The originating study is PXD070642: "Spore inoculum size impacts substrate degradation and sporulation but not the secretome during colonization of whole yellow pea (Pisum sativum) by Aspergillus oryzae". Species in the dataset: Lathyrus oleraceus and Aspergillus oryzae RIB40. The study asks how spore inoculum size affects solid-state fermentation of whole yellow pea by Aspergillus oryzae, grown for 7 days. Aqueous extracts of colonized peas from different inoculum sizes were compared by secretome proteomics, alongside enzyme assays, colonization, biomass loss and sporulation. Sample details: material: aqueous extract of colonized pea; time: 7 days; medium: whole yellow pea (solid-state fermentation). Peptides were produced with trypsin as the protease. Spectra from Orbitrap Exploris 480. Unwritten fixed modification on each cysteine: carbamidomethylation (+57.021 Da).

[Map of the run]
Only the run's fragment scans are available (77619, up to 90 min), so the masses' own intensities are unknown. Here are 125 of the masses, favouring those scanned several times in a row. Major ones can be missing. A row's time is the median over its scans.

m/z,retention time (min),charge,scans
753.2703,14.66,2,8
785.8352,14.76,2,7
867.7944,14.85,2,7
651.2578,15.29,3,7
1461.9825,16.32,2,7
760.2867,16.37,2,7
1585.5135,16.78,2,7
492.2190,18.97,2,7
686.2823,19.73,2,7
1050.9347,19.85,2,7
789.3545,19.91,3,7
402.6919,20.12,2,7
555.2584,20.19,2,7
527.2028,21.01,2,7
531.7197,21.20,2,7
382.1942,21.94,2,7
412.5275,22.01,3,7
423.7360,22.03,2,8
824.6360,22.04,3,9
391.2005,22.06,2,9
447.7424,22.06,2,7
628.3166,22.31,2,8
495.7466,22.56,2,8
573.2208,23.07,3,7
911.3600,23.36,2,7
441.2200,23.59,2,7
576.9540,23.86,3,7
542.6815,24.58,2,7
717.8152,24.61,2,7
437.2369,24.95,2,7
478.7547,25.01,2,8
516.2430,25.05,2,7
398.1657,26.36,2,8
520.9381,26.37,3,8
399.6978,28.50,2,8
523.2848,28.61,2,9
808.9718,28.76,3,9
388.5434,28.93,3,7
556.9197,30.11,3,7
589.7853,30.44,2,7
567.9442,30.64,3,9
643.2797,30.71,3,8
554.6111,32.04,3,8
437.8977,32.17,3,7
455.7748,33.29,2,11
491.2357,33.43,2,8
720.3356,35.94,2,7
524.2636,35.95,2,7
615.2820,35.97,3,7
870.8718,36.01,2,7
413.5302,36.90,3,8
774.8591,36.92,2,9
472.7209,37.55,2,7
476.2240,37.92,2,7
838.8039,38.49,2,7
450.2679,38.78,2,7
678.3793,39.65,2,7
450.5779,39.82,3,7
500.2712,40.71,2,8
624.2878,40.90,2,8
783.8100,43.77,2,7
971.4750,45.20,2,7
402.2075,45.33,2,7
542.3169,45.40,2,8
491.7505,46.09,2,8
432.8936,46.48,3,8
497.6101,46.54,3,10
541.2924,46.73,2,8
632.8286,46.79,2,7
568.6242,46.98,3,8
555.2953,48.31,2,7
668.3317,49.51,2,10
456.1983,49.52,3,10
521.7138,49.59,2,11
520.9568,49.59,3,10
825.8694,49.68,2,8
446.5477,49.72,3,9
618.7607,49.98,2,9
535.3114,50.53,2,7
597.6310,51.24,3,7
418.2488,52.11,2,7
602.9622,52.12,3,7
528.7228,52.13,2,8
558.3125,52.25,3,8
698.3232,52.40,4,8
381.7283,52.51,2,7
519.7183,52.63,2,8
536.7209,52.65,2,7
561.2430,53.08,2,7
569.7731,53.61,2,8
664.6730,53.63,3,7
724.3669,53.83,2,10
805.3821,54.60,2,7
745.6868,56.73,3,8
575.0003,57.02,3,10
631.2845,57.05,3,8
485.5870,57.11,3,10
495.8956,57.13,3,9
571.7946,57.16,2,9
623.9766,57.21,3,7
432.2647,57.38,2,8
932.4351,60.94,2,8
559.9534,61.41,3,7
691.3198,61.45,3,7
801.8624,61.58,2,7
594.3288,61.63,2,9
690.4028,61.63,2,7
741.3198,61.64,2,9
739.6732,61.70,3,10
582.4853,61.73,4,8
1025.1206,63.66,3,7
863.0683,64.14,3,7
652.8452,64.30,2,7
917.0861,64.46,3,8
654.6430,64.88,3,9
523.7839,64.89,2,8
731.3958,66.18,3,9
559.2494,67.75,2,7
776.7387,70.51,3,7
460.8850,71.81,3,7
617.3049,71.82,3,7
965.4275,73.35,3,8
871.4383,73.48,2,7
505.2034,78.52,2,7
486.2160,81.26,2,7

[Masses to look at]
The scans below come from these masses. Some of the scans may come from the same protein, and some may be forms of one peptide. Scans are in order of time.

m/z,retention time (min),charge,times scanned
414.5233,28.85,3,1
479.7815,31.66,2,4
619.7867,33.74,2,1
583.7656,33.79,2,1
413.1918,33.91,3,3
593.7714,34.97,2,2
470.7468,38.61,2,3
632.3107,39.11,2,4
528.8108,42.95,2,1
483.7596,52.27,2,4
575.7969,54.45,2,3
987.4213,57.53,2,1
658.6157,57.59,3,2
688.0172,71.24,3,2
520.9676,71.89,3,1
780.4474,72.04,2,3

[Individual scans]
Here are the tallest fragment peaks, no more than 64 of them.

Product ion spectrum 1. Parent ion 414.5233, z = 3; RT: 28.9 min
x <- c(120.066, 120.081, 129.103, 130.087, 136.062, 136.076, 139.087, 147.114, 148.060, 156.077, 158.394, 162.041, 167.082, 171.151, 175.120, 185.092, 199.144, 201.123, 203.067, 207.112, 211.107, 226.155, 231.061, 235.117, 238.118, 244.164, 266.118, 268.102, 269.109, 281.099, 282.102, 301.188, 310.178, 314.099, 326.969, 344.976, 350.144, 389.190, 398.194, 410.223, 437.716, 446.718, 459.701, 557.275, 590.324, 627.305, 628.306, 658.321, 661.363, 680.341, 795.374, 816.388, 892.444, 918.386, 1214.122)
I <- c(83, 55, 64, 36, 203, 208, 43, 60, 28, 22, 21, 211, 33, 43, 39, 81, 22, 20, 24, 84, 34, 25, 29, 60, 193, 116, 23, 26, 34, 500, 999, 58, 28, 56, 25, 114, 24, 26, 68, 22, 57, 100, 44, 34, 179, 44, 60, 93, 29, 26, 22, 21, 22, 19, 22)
First choice: AYDPHTGW(+3.99)YK - medium, 75%
Protein: Fucose-specific lectin (fleA, Q2UNX8), if the peptide is right
Assigned peaks: 129.103 y1-H2O+, 130.087 y1-NH3+, 136.076 Y immonium, 147.114 y1+, 207.112 a2+, 310.178 y2+, 389.190 y6-H2O++, 398.194 y6++, 437.716 y7-H2O++, 446.718 y7++, 557.275 y4+, 658.321 y5+, 795.374 y6+, 892.444 y7+

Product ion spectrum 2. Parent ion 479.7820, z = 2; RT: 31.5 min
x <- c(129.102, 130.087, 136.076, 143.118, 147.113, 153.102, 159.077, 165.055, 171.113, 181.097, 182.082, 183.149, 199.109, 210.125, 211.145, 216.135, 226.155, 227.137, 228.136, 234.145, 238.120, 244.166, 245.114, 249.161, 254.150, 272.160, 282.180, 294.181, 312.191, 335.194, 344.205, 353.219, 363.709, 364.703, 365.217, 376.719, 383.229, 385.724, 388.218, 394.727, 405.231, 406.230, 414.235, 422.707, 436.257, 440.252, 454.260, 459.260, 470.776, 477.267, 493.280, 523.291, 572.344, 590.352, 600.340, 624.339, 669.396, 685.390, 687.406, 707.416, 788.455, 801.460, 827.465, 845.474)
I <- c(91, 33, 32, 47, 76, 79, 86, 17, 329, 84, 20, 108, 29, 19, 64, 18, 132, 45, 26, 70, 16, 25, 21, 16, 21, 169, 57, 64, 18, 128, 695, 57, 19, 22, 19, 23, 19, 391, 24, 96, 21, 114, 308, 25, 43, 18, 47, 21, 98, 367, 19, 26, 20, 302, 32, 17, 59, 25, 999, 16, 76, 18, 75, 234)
First choice: LGTPLAATSK - high, 99%
Protein: Fucose-specific lectin (fleA, Q2UNX8)
Assigned peaks: 129.102 y1-H2O+, 130.087 y1-NH3+, 143.118 a2+, 147.113 y1+, 153.102 b2-H2O+, 159.077 internal GT, 171.113 b2+, 181.097 internal TP-H2O, 183.149 internal PL-CO, 199.109 internal TP, 211.145 internal PL, 216.135 y2-H2O+, 234.145 y2+, 244.166 a3+, 254.150 b3-H2O+, 272.160 b3+, 282.180 internal PLA, 294.181 internal TPL-H2O, 312.191 internal TPL, 335.194 y3+, 344.205 y7++, 353.219 internal PLAA, 383.229 internal TPLA, 385.724 y8-H2O++, 388.218 y4-H2O+, 394.727 y8++, 406.230 y4+, 414.235 y9-H2O++, 459.260 y5-H2O+, 470.776 precursor-H2O++, 477.267 y5+, 572.344 y6-H2O+, 590.352 y6+, 669.396 y7-H2O+, 687.406 y7+, 707.416 b8-H2O+, 788.455 y8+, 827.465 y9-H2O+, 845.474 y9+

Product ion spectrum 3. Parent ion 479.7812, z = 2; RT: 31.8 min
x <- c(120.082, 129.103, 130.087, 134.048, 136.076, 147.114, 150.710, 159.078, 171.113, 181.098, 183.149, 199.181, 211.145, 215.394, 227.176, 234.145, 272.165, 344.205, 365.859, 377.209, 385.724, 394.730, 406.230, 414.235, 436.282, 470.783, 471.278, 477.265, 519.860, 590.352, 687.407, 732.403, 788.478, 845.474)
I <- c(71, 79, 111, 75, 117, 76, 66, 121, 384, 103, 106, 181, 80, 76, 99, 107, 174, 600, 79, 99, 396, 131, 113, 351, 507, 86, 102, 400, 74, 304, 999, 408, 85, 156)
The same precursor as scan 2 and at about the same time. Recurring here: that scan's y2+, y4+, y5+, y6+, y7+, y7++, y8++ and y9+.
First choice: LGTPLAATSK - high, 99%
Protein: Fucose-specific lectin (fleA, Q2UNX8)
Assigned peaks: 129.103 y1-H2O+, 130.087 y1-NH3+, 147.114 y1+, 159.078 internal GT, 171.113 b2+, 183.149 internal PL-CO, 211.145 internal PL, 234.145 y2+, 344.205 y7++, 385.724 y8-H2O++, 394.730 y8++, 406.230 y4+, 414.235 y9-H2O++, 470.783 precursor-H2O++, 477.265 y5+, 590.352 y6+, 687.407 y7+, 845.474 y9+

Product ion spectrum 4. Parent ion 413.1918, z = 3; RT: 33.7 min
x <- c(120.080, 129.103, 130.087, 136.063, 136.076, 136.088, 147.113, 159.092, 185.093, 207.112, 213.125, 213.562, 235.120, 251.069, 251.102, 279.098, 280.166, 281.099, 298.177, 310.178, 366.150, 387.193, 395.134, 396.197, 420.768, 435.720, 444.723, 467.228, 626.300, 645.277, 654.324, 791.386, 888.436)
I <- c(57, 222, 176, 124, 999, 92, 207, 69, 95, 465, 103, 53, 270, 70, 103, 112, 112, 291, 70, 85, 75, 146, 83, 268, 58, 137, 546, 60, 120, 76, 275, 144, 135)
First choice: AYDPHTGWYK - high, 99%
Protein: Fucose-specific lectin (fleA, Q2UNX8)
Assigned peaks: 129.103 y1-H2O+, 130.087 y1-NH3+, 136.076 Y immonium, 147.113 y1+, 159.092 W immonium, 207.112 a2+, 235.120 internal PH, 251.102 internal YD-CO, 279.098 internal YD, 310.178 y2+, 387.193 y6-H2O++, 396.197 y6++, 435.720 y7-H2O++, 444.723 y7++, 654.324 y5+, 791.386 y6+, 888.436 y7+

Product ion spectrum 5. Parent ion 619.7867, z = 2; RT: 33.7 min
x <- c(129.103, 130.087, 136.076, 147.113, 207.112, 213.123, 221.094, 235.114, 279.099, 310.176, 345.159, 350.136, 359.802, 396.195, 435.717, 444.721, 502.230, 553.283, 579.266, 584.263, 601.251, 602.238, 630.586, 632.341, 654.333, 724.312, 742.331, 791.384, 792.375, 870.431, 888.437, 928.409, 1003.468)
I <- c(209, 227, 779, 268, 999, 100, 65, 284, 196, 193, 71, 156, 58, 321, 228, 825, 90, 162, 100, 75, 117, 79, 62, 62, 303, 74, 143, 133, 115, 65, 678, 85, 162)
First choice: AYDPHTGWYK isolated at M+1 - high, 99%
Protein: Fucose-specific lectin (fleA, Q2UNX8)
Assigned peaks: 129.103 y1-H2O+, 130.087 y1-NH3+, 136.076 Y immonium, 147.113 y1+, 207.112 a2+, 279.099 internal YD, 310.176 y2+, 345.159 internal TGW, 350.136 b3+, 396.195 y6++, 435.717 y7-H2O++, 444.721 y7++, 502.230 y8++, 553.283 y4+, 579.266 internal PHTGW, 654.333 y5+, 724.312 b7-H2O+, 742.331 internal PHTGWY, 791.384 y6+, 870.431 y7-H2O+, 888.437 y7+, 928.409 b8+, 1003.468 y8+

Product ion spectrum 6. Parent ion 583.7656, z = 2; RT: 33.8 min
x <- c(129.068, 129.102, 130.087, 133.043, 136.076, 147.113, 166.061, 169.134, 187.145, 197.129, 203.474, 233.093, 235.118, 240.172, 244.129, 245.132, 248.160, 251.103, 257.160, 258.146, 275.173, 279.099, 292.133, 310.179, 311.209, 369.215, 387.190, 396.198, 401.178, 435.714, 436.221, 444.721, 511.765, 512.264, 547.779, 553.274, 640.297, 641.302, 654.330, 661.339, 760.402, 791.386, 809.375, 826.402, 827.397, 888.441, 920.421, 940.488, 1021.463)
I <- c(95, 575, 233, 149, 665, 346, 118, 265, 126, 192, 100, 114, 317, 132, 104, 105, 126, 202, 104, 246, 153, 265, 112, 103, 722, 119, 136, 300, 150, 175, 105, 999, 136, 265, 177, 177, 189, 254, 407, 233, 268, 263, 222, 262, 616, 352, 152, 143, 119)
Relative to scan 4, this peptide measures about 71.04 Da lighter. The peaks in common include scan 4's y1+, y2+, y5+, y6+, y6++, y7+ and y7++.
First choice: YDPHTGWYK - high, 99%
Protein: Fucose-specific lectin (fleA, Q2UNX8)
Assigned peaks: 129.102 y1-H2O+, 130.087 y1-NH3+, 136.076 Y immonium, 147.113 y1+, 251.103 a2+, 279.099 b2+, 310.179 y2+, 387.190 y6-H2O++, 396.198 y6++, 435.714 y7-H2O++, 444.721 y7++, 553.274 y4+, 654.330 y5+, 791.386 y6+, 888.441 y7+

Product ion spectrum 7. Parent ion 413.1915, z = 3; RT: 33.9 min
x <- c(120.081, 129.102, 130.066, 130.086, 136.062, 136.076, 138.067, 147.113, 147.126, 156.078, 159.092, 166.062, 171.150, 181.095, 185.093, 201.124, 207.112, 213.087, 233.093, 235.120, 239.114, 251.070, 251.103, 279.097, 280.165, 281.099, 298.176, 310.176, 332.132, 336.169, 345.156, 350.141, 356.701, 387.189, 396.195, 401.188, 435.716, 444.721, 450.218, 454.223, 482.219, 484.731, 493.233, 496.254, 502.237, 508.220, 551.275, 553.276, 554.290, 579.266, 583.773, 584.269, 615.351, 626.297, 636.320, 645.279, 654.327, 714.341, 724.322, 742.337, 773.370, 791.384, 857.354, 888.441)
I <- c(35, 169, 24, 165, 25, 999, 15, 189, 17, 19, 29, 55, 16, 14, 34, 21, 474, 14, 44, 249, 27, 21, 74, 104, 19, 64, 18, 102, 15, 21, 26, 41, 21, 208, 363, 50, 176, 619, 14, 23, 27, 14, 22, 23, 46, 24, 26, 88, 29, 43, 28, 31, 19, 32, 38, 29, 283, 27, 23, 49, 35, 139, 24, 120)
Same precursor as scan 4 and at about the same time. The peaks in common include that scan's y1+, y2+, y5+, y6+, y6++, y7+ and y7++.
First choice: AYDPHTGWYK - high, 99%
Protein: Fucose-specific lectin (fleA, Q2UNX8)
Assigned peaks: 129.102 y1-H2O+, 130.086 y1-NH3+, 136.076 Y immonium, 147.113 y1+, 159.092 W immonium, 185.093 internal DP-CO, 207.112 a2+, 213.087 internal DP, 235.120 internal PH, 239.114 internal HT, 251.103 internal YD-CO, 279.097 internal YD, 310.176 y2+, 336.169 internal PHT, 345.156 internal TGW, 350.141 b3+, 387.189 y6-H2O++, 396.195 y6++, 435.716 y7-H2O++, 444.721 y7++, 482.219 internal HTGW, 493.233 y8-H2O++, 496.254 y3+, 502.237 y8++, 508.220 internal TGWY, 553.276 y4+, 579.266 internal PHTGW, 583.773 y9++, 636.320 y5-H2O+, 654.327 y5+, 742.337 internal PHTGWY, 773.370 y6-H2O+, 791.384 y6+, 888.441 y7+

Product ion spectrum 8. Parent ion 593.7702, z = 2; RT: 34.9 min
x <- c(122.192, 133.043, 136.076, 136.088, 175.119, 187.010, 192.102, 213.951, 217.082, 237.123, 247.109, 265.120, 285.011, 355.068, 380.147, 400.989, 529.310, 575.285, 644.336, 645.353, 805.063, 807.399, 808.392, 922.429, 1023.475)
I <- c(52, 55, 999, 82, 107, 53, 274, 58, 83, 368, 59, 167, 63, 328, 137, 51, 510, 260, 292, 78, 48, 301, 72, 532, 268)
First choice: YTDYDGPSIR - high, 99%
Protein: Fucose-specific lectin (fleA, Q2UNX8)
Assigned peaks: 136.076 Y immonium, 175.119 y1+, 217.082 internal TD, 237.123 a2+, 247.109 b2-H2O+, 265.120 b2+, 380.147 b3+, 529.310 y5+, 644.336 y6+, 807.399 y7+, 922.429 y8+, 1023.475 y9+

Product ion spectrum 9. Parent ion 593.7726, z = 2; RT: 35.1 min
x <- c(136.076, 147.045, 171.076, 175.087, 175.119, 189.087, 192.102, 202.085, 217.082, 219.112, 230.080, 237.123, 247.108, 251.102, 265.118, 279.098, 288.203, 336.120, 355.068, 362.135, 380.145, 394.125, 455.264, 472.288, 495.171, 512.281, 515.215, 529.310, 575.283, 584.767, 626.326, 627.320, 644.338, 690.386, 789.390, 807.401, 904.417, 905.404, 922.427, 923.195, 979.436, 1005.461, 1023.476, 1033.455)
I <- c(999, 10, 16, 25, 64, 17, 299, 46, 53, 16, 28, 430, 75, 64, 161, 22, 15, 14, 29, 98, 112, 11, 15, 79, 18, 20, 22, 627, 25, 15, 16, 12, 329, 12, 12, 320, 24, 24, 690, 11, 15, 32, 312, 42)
The same precursor as scan 8 and at about the same time. The peaks in common include that scan's b2+, b3+, y1+, y5+, y6+, y7+, y8+ and y9+.
First choice: YTDYDGPSIR - high, 99%
Protein: Fucose-specific lectin (fleA, Q2UNX8)
Assigned peaks: 136.076 Y immonium, 175.119 y1+, 189.087 internal TD-CO, 217.082 internal TD, 237.123 a2+, 247.108 b2-H2O+, 251.102 internal DY-CO, 265.118 b2+, 279.098 internal DY, 288.203 y2+, 336.120 internal YDG, 362.135 b3-H2O+, 380.145 b3+, 394.125 internal DYD, 455.264 y4-NH3+, 472.288 y4+, 495.171 internal TDYD, 512.281 y5-NH3+, 529.310 y5+, 584.767 precursor-H2O++, 626.326 y6-H2O+, 644.338 y6+, 789.390 y7-H2O+, 807.401 y7+, 904.417 y8-H2O+, 905.404 y8-NH3+, 922.427 y8+, 1005.461 y9-H2O+, 1023.476 y9+

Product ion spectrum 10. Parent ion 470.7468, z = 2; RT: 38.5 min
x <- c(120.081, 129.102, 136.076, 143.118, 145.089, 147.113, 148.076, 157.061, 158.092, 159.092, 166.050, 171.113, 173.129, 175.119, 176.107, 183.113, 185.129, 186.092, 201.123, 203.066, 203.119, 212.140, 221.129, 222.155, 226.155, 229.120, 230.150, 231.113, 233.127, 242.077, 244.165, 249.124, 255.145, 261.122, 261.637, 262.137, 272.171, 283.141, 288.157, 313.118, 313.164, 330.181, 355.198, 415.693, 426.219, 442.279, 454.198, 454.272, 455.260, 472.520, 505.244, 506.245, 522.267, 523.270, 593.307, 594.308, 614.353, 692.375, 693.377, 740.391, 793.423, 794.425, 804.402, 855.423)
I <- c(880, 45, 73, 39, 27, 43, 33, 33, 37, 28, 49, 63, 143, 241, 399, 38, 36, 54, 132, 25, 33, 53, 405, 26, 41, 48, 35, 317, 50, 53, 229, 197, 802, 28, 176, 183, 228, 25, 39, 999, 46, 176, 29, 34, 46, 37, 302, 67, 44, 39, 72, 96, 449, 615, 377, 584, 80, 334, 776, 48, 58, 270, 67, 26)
First choice: FTVAPYSR - high, 99%
Protein: Fucose-specific lectin (fleA, Q2UNX8)
Assigned peaks: 120.081 F immonium, 136.076 Y immonium, 158.092 y1-NH3+, 175.119 y1+, 221.129 a2+, 231.113 b2-H2O+, 249.124 b2+, 261.637 y4++, 330.181 b3-H2O+, 505.244 y4-NH3+, 522.267 y4+, 593.307 y5+, 692.375 y6+, 793.423 y7+

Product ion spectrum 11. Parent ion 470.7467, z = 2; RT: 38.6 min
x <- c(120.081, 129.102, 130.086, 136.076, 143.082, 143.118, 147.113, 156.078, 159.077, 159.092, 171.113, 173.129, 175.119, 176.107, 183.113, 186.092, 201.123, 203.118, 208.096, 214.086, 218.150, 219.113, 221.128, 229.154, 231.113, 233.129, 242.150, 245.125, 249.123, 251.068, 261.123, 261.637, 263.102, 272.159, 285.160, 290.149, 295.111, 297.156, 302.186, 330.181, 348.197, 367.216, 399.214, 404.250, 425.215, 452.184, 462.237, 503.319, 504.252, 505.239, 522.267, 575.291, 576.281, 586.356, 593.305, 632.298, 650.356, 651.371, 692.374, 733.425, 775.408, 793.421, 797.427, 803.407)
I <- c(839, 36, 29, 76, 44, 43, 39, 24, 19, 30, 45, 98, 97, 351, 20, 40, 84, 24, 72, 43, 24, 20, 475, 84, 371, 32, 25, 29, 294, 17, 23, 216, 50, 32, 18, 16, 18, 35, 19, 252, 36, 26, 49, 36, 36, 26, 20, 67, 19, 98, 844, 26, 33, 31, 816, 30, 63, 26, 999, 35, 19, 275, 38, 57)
The same precursor as scan 10 and at about the same time. The peaks in common include scan 10's b2+, y1+, y4+, y4++, y5+, y6+ and y7+.
First choice: FTVAPYSR - high, 99%
Protein: Fucose-specific lectin (fleA, Q2UNX8)
Assigned peaks: 120.081 F immonium, 136.076 Y immonium, 143.118 internal VA-CO, 171.113 internal VA, 173.129 internal TV-CO, 175.119 y1+, 183.113 internal TV-H2O, 201.123 internal TV, 221.128 a2+, 231.113 b2-H2O+, 233.129 internal PY-CO, 245.125 y2-NH3+, 249.123 b2+, 261.123 internal PY, 261.637 y4++, 272.159 internal TVA, 297.156 y5++, 330.181 b3-H2O+, 425.215 y3+, 462.237 precursor-NH3++, 504.252 y4-H2O+, 505.239 y4-NH3+, 522.267 y4+, 575.291 y5-H2O+, 576.281 y5-NH3+, 593.305 y5+, 692.374 y6+, 775.408 y7-H2O+, 793.421 y7+

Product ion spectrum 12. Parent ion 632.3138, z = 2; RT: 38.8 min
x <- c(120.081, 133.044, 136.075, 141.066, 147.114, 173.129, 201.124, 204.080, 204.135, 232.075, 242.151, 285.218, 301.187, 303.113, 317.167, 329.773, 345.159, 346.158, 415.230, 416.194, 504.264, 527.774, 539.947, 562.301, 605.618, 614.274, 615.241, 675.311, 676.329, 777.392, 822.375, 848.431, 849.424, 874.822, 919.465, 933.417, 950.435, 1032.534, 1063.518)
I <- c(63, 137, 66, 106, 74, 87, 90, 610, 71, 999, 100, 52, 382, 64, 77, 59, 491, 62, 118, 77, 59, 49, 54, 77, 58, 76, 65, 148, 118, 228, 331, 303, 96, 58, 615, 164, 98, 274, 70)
First choice: CAIAATNFNPGK - high, 99%
Protein: Fucose-specific lectin (fleA, Q2UNX8)
Assigned peaks: 120.081 F immonium, 133.044 a1+, 147.114 y1+, 204.080 a2+, 204.135 y2+, 232.075 b2+, 301.187 y3+, 317.167 a3+, 345.159 b3+, 415.230 y4+, 416.194 b4+, 562.301 y5+, 777.392 y7+, 848.431 y8+, 919.465 y9+, 1032.534 y10+

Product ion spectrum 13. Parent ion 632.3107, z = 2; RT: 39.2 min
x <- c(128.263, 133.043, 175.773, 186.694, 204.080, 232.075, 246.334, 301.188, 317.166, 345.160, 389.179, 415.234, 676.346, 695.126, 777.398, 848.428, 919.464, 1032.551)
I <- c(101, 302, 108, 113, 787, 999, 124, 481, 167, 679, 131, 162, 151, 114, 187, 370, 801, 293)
The same precursor as scan 12 and at about the same time. Shared peaks include that scan's b2+, b3+, y3+, y4+, y7+, y8+, y9+ and y10+.
First choice: CAIAATNFNPGK - high, 99%
Protein: Fucose-specific lectin (fleA, Q2UNX8)
Assigned peaks: 133.043 a1+, 204.080 a2+, 232.075 b2+, 301.188 y3+, 317.166 a3+, 345.160 b3+, 415.234 y4+, 676.346 y6+, 777.398 y7+, 848.428 y8+, 919.464 y9+, 1032.551 y10+

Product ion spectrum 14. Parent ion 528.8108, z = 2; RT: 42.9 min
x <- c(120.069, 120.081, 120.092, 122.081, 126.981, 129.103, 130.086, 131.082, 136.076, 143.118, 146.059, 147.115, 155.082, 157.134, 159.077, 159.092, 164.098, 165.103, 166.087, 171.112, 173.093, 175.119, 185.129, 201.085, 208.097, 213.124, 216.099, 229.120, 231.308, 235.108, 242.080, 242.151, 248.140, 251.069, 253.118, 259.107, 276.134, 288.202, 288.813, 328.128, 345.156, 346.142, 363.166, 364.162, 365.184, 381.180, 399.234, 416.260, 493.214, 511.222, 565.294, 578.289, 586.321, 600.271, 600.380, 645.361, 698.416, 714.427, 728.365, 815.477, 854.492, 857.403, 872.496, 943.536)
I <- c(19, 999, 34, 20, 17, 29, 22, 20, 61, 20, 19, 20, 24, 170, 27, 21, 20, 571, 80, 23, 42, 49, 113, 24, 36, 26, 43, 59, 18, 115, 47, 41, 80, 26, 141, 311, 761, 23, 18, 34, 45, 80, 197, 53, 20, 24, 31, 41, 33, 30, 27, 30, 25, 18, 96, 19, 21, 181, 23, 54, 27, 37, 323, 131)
First choice: LAGTNALQLR - high, 99%
Protein: Fucose-specific lectin (fleA, Q2UNX8)
Assigned peaks: 157.134 a2+, 175.119 y1+, 185.129 b2+, 242.151 b3+, 288.202 y2+, 399.234 y3-NH3+, 416.260 y3+, 600.380 y5+, 714.427 y6+, 815.477 y7+, 854.492 y8-H2O+, 872.496 y8+, 943.536 y9+

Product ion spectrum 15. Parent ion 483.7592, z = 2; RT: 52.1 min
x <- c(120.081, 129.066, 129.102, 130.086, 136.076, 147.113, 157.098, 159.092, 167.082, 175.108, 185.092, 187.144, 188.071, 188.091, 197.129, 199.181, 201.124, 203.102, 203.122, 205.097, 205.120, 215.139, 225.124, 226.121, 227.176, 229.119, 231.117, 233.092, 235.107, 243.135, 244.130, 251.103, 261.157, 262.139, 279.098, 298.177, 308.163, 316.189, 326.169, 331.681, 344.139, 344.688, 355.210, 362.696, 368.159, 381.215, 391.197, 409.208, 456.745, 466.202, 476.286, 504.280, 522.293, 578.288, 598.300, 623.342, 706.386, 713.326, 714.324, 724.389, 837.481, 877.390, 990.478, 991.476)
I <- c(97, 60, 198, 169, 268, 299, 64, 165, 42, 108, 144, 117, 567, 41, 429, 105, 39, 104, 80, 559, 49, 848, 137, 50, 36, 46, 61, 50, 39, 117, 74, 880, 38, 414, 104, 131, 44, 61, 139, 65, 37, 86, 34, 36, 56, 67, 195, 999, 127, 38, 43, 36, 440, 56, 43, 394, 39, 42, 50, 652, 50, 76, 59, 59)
First choice: ELTTIFDK - high, 99%
Protein: Fucose-specific lectin (fleA, Q2UNX8)
Assigned peaks: 120.081 F immonium, 129.102 y1-H2O+, 130.086 y1-NH3+, 147.113 y1+, 175.108 internal TT-CO, 185.092 internal TT-H2O, 203.102 internal TT, 215.139 a2+, 225.124 b2-H2O+, 243.135 b2+, 244.130 y2-H2O+, 262.139 y2+, 316.189 a3+, 326.169 b3-H2O+, 362.696 y6++, 391.197 y3-H2O+, 409.208 y3+, 504.280 y4-H2O+, 522.293 y4+, 623.342 y5+, 724.389 y6+, 837.481 y7+

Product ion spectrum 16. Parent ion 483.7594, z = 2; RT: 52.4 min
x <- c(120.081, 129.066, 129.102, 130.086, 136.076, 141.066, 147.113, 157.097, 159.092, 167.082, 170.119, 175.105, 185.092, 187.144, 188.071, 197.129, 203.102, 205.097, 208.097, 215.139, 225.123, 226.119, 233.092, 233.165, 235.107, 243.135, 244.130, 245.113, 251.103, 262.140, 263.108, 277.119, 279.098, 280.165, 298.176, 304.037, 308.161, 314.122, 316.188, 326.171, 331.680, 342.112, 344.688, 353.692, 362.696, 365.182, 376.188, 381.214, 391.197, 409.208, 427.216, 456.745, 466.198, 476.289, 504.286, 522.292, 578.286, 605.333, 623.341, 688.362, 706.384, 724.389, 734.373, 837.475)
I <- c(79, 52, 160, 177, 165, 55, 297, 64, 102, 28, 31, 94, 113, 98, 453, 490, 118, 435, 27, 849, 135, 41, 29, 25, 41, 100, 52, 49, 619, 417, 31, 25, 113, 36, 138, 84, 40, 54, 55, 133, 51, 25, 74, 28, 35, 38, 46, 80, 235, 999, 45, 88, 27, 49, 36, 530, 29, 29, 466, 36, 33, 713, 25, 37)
The same precursor as scan 15 and at about the same time. Shared peaks include that scan's y1+, y2+, y3+, y4+, y5+, y6+, y6++ and y7+.
First choice: ELTTIFDK - high, 99%
Protein: Fucose-specific lectin (fleA, Q2UNX8)
Assigned peaks: 120.081 F immonium, 129.102 y1-H2O+, 130.086 y1-NH3+, 147.113 y1+, 185.092 internal TT-H2O, 203.102 internal TT, 215.139 a2+, 225.123 b2-H2O+, 243.135 b2+, 244.130 y2-H2O+, 245.113 y2-NH3+, 262.140 y2+, 316.188 a3+, 326.171 b3-H2O+, 353.692 y6-H2O++, 362.696 y6++, 376.188 internal IFD, 391.197 y3-H2O+, 409.208 y3+, 427.216 b4-H2O+, 504.286 y4-H2O+, 522.292 y4+, 605.333 y5-H2O+, 623.341 y5+, 706.384 y6-H2O+, 724.389 y6+, 837.475 y7+

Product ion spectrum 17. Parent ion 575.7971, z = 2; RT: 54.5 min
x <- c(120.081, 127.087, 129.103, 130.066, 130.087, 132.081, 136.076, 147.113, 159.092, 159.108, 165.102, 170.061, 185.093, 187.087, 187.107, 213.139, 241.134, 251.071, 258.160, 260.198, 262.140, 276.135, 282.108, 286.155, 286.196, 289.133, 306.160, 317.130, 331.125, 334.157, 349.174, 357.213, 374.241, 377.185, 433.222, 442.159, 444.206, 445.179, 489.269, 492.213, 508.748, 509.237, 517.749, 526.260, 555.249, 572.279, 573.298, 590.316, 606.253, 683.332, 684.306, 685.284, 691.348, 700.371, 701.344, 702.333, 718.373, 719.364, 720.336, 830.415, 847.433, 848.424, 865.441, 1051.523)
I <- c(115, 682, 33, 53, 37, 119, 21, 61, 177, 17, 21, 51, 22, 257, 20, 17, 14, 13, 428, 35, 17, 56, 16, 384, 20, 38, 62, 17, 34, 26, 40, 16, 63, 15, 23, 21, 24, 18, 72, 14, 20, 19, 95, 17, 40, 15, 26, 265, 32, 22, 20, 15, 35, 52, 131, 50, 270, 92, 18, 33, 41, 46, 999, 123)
First choice: VWFQTDNLK - high, 99%
Protein: Fucose-specific lectin (fleA, Q2UNX8)
Assigned peaks: 120.081 F immonium, 129.103 y1-H2O+, 130.087 y1-NH3+, 147.113 y1+, 159.092 W immonium, 258.160 a2+, 260.198 y2+, 276.135 internal FQ, 286.155 b2+, 306.160 internal WF-CO, 331.125 internal TDN, 334.157 internal WF, 357.213 y3-NH3+, 374.241 y3+, 377.185 internal FQT, 433.222 b3+, 444.206 internal TDNL, 489.269 y4+, 492.213 internal FQTD, 517.749 y8-NH3++, 526.260 y8++, 590.316 y5+, 700.371 y6-H2O+, 701.344 y6-NH3+, 718.373 y6+, 847.433 y7-H2O+, 848.424 y7-NH3+, 865.441 y7+, 1051.523 y8+

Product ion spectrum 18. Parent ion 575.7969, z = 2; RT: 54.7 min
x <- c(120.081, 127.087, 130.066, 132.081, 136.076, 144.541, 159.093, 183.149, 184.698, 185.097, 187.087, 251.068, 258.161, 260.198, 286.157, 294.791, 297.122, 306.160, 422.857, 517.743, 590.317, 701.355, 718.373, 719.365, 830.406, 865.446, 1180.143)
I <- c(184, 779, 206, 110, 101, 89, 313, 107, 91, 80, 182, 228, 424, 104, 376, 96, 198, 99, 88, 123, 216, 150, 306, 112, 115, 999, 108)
Same precursor as scan 17 and at about the same time. Shared peaks include scan 17's b2+, y2+, y5+, y6+ and y7+.
First choice: VWFQTDNLK - high, 99%
Protein: Fucose-specific lectin (fleA, Q2UNX8)
Assigned peaks: 120.081 F immonium, 159.093 W immonium, 258.161 a2+, 260.198 y2+, 286.157 b2+, 590.317 y5+, 701.355 y6-NH3+, 718.373 y6+, 865.446 y7+

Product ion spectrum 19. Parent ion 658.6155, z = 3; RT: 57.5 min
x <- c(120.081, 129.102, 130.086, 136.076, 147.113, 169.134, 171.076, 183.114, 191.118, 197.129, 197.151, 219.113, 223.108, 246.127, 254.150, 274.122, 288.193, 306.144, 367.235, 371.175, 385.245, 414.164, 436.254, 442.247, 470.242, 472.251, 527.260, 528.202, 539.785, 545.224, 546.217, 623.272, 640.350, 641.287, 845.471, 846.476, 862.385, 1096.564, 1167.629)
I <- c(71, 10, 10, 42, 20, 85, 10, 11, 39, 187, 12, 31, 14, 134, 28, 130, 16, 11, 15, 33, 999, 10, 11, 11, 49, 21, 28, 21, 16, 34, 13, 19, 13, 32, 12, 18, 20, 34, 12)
First choice: TDNTIQEYM(+15.99)WNGDGWK - low, 60%
Protein: Fucose-specific lectin (fleA, Q2UNX8), if the peptide is right
Assigned peaks: 129.102 y1-H2O+, 130.086 y1-NH3+, 136.076 Y immonium, 147.113 y1+, 414.164 b4-H2O+, 862.385 y7+

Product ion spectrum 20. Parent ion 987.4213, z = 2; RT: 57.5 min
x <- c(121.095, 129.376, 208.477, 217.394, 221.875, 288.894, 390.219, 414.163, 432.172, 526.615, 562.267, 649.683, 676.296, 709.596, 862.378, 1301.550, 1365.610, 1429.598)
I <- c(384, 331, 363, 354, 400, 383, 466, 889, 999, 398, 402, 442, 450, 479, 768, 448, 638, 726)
First choice: TDNTIQEYM(+15.99)WNGDGWK - fairly high, 90%
Protein: Fucose-specific lectin (fleA, Q2UNX8)
Assigned peaks: 390.219 y3+, 414.163 b4-H2O+, 432.172 b4+, 562.267 y5+, 676.296 y6+, 862.378 y7+, 1301.550 y10+, 1429.598 y11+

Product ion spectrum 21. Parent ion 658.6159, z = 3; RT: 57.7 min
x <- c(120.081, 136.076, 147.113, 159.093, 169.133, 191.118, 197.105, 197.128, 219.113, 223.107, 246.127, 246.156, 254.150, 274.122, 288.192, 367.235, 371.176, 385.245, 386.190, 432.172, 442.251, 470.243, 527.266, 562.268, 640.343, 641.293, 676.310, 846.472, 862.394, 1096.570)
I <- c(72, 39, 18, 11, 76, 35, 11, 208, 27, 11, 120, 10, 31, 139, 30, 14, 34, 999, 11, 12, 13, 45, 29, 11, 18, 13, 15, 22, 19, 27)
The same neutral mass as scan 20, at another charge and at about the same time. Shared peaks include that scan's b4+, y5+, y6+ and y7+.
First choice: TDNTIQEYM(+15.99)WNGDGWK - fairly high, 90%
Protein: Fucose-specific lectin (fleA, Q2UNX8)
Assigned peaks: 136.076 Y immonium, 147.113 y1+, 159.093 W immonium, 432.172 b4+, 562.268 y5+, 676.310 y6+, 862.394 y7+

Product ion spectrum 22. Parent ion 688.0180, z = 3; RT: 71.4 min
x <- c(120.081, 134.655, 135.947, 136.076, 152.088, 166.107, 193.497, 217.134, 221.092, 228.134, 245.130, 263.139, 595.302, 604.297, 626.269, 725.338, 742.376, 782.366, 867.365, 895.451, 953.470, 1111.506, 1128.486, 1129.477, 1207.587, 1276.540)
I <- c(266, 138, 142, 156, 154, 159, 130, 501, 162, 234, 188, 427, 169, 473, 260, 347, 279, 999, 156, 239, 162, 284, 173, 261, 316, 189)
First choice: EGTNLGVALPGTGIGVTCW(+3.99)R - low, 40%
Protein: Fucose-specific lectin (fleA, Q2UNX8), if the peptide is right
Assigned peaks: 228.134 internal NL, 604.297 y11++, 626.269 y4+, 725.338 y5+, 742.376 b8+, 782.366 y6+, 895.451 y7+, 1207.587 y11+

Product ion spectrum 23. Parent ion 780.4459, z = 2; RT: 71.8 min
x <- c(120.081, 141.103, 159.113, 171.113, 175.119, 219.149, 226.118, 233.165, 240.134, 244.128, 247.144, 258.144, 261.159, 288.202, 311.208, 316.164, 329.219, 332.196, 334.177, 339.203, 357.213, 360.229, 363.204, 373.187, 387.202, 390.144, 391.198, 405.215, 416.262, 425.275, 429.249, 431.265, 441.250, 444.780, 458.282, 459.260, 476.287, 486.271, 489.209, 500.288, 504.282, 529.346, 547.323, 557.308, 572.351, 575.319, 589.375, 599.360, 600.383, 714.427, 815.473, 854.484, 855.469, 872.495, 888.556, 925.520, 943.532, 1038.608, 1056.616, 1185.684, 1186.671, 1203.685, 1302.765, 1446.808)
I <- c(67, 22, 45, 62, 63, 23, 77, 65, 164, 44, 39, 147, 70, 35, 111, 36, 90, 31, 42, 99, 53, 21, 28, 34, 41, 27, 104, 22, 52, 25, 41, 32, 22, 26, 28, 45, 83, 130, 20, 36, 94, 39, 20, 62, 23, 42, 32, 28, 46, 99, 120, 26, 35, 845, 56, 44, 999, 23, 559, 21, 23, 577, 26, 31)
Against scan 14, this peptide measures about 503.27 Da heavier. Recurring here: that scan's y1+, y2+, y3+, y5+, y6+, y7+, y8+ and y9+.
First choice: IGSVFLAGTNALQLR - high, 99%
Protein: Fucose-specific lectin (fleA, Q2UNX8)
Assigned peaks: 120.081 F immonium, 171.113 b2+, 175.119 y1+, 219.149 internal VF-CO, 226.118 internal GSV-H2O, 233.165 internal FL-CO, 240.134 b3-H2O+, 244.128 internal GSV, 247.144 internal VF, 258.144 b3+, 261.159 internal FL, 288.202 y2+, 316.164 internal SVF-H2O, 329.219 a4+, 332.196 internal FLA, 334.177 internal SVF, 339.203 b4-H2O+, 357.213 b4+, 360.229 internal VFL, 391.198 internal GSVF, 416.262 y3+, 431.265 internal VFLA, 476.287 a5+, 486.271 b5-H2O+, 504.282 b5+, 529.346 y4+, 599.360 b6-H2O+, 600.383 y5+, 714.427 y6+, 815.473 y7+, 854.484 y8-H2O+, 855.469 y8-NH3+, 872.495 y8+, 925.520 y9-H2O+, 943.532 y9+, 1038.608 y10-H2O+, 1056.616 y10+, 1185.684 y11-H2O+, 1203.685 y11+, 1302.765 y12+, 1446.808 y14+

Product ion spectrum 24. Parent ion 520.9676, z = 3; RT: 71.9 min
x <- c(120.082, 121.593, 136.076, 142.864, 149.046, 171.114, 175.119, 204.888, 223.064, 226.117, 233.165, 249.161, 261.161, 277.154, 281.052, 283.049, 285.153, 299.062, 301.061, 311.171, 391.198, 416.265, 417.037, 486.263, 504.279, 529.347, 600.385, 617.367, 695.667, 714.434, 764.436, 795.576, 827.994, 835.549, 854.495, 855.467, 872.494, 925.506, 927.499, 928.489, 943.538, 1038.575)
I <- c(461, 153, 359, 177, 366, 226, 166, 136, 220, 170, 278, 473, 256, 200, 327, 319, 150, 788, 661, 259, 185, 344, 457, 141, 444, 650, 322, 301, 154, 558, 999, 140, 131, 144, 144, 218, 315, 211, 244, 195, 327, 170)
First choice: IGSVFLAGTNALQLR isolated at M+1 - high, 99%
Protein: Fucose-specific lectin (fleA, Q2UNX8)
Assigned peaks: 120.082 F immonium, 171.114 b2+, 175.119 y1+, 391.198 internal GSVF, 416.265 y3+, 486.263 b5-H2O+, 504.279 b5+, 529.347 y4+, 600.385 y5+, 617.367 b6+, 714.434 y6+, 854.495 y8-H2O+, 855.467 y8-NH3+, 872.494 y8+, 925.506 y9-H2O+, 943.538 y9+

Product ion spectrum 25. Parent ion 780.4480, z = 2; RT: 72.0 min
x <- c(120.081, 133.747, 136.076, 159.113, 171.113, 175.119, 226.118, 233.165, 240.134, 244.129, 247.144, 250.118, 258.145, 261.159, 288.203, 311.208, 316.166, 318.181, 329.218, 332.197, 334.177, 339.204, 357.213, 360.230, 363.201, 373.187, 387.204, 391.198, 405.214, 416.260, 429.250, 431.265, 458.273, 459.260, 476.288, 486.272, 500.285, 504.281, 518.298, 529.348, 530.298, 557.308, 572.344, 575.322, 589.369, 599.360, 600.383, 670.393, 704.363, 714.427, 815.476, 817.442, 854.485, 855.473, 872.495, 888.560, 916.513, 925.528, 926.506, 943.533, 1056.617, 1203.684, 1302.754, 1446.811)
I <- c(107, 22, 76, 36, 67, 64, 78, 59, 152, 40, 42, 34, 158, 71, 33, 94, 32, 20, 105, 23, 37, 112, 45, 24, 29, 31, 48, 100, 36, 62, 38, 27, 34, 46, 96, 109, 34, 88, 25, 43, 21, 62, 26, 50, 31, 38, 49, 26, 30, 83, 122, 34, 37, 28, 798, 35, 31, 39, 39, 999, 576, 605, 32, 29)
The same precursor as scan 23 and at about the same time. Shared peaks include scan 23's y6+, y7+, y8+, y9+, y10+, y11+, y12+ and y14+.
First choice: IGSVFLAGTNALQLR - high, 99%
Protein: Fucose-specific lectin (fleA, Q2UNX8)
Assigned peaks: 120.081 F immonium, 171.113 b2+, 175.119 y1+, 226.118 internal GSV-H2O, 233.165 internal FL-CO, 240.134 b3-H2O+, 244.129 internal GSV, 247.144 internal VF, 258.145 b3+, 261.159 internal FL, 288.203 y2+, 316.166 internal SVF-H2O, 329.218 a4+, 332.197 internal FLA, 334.177 internal SVF, 339.204 b4-H2O+, 357.213 b4+, 360.230 internal VFL, 391.198 internal GSVF, 416.260 y3+, 431.265 internal VFLA, 476.288 a5+, 486.272 b5-H2O+, 504.281 b5+, 529.348 y4+, 599.360 b6-H2O+, 600.383 y5+, 670.393 b7-H2O+, 714.427 y6+, 815.476 y7+, 854.485 y8-H2O+, 855.473 y8-NH3+, 872.495 y8+, 925.528 y9-H2O+, 926.506 y9-NH3+, 943.533 y9+, 1056.617 y10+, 1203.684 y11+, 1302.754 y12+, 1446.811 y14+

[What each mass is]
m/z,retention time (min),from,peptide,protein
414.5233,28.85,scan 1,AYDPHTGW(+3.99)YK (uncertain),"fleA, if the peptide is right"
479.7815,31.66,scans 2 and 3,LGTPLAATSK,fleA
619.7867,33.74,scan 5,AYDPHTGWYK isolated at M+1,fleA
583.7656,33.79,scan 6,YDPHTGWYK,fleA
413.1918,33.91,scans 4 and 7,AYDPHTGWYK,fleA
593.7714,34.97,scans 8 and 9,YTDYDGPSIR,fleA
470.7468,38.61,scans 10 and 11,FTVAPYSR,fleA
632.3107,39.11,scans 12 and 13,CAIAATNFNPGK,fleA
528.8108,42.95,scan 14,LAGTNALQLR,fleA
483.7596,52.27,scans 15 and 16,ELTTIFDK,fleA
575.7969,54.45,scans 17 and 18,VWFQTDNLK,fleA
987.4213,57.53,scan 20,TDNTIQEYM(+15.99)WNGDGWK,fleA
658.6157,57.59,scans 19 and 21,TDNTIQEYM(+15.99)WNGDGWK,fleA
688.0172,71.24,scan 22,EGTNLGVALPGTGIGVTCW(+3.99)R (only a guess),"fleA, if the peptide is right"
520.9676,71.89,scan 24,IGSVFLAGTNALQLR isolated at M+1,fleA
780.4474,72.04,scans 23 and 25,IGSVFLAGTNALQLR,fleA

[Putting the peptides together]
- Scans 2, 3, 4, 5, 6, 7, 8, 9, 10, 11, 12, 13, 14, 15, 16, 17, 18, 20, 21, 23, 24 and 25: 11 peptides of Fucose-specific lectin (fleA, Q2UNX8). These scans cover residues 58-67, 104-126, 132-147, 168-186, 191-208 and 213-224 of its 311 residues. Scans 1, 19 and 22 may belong here too.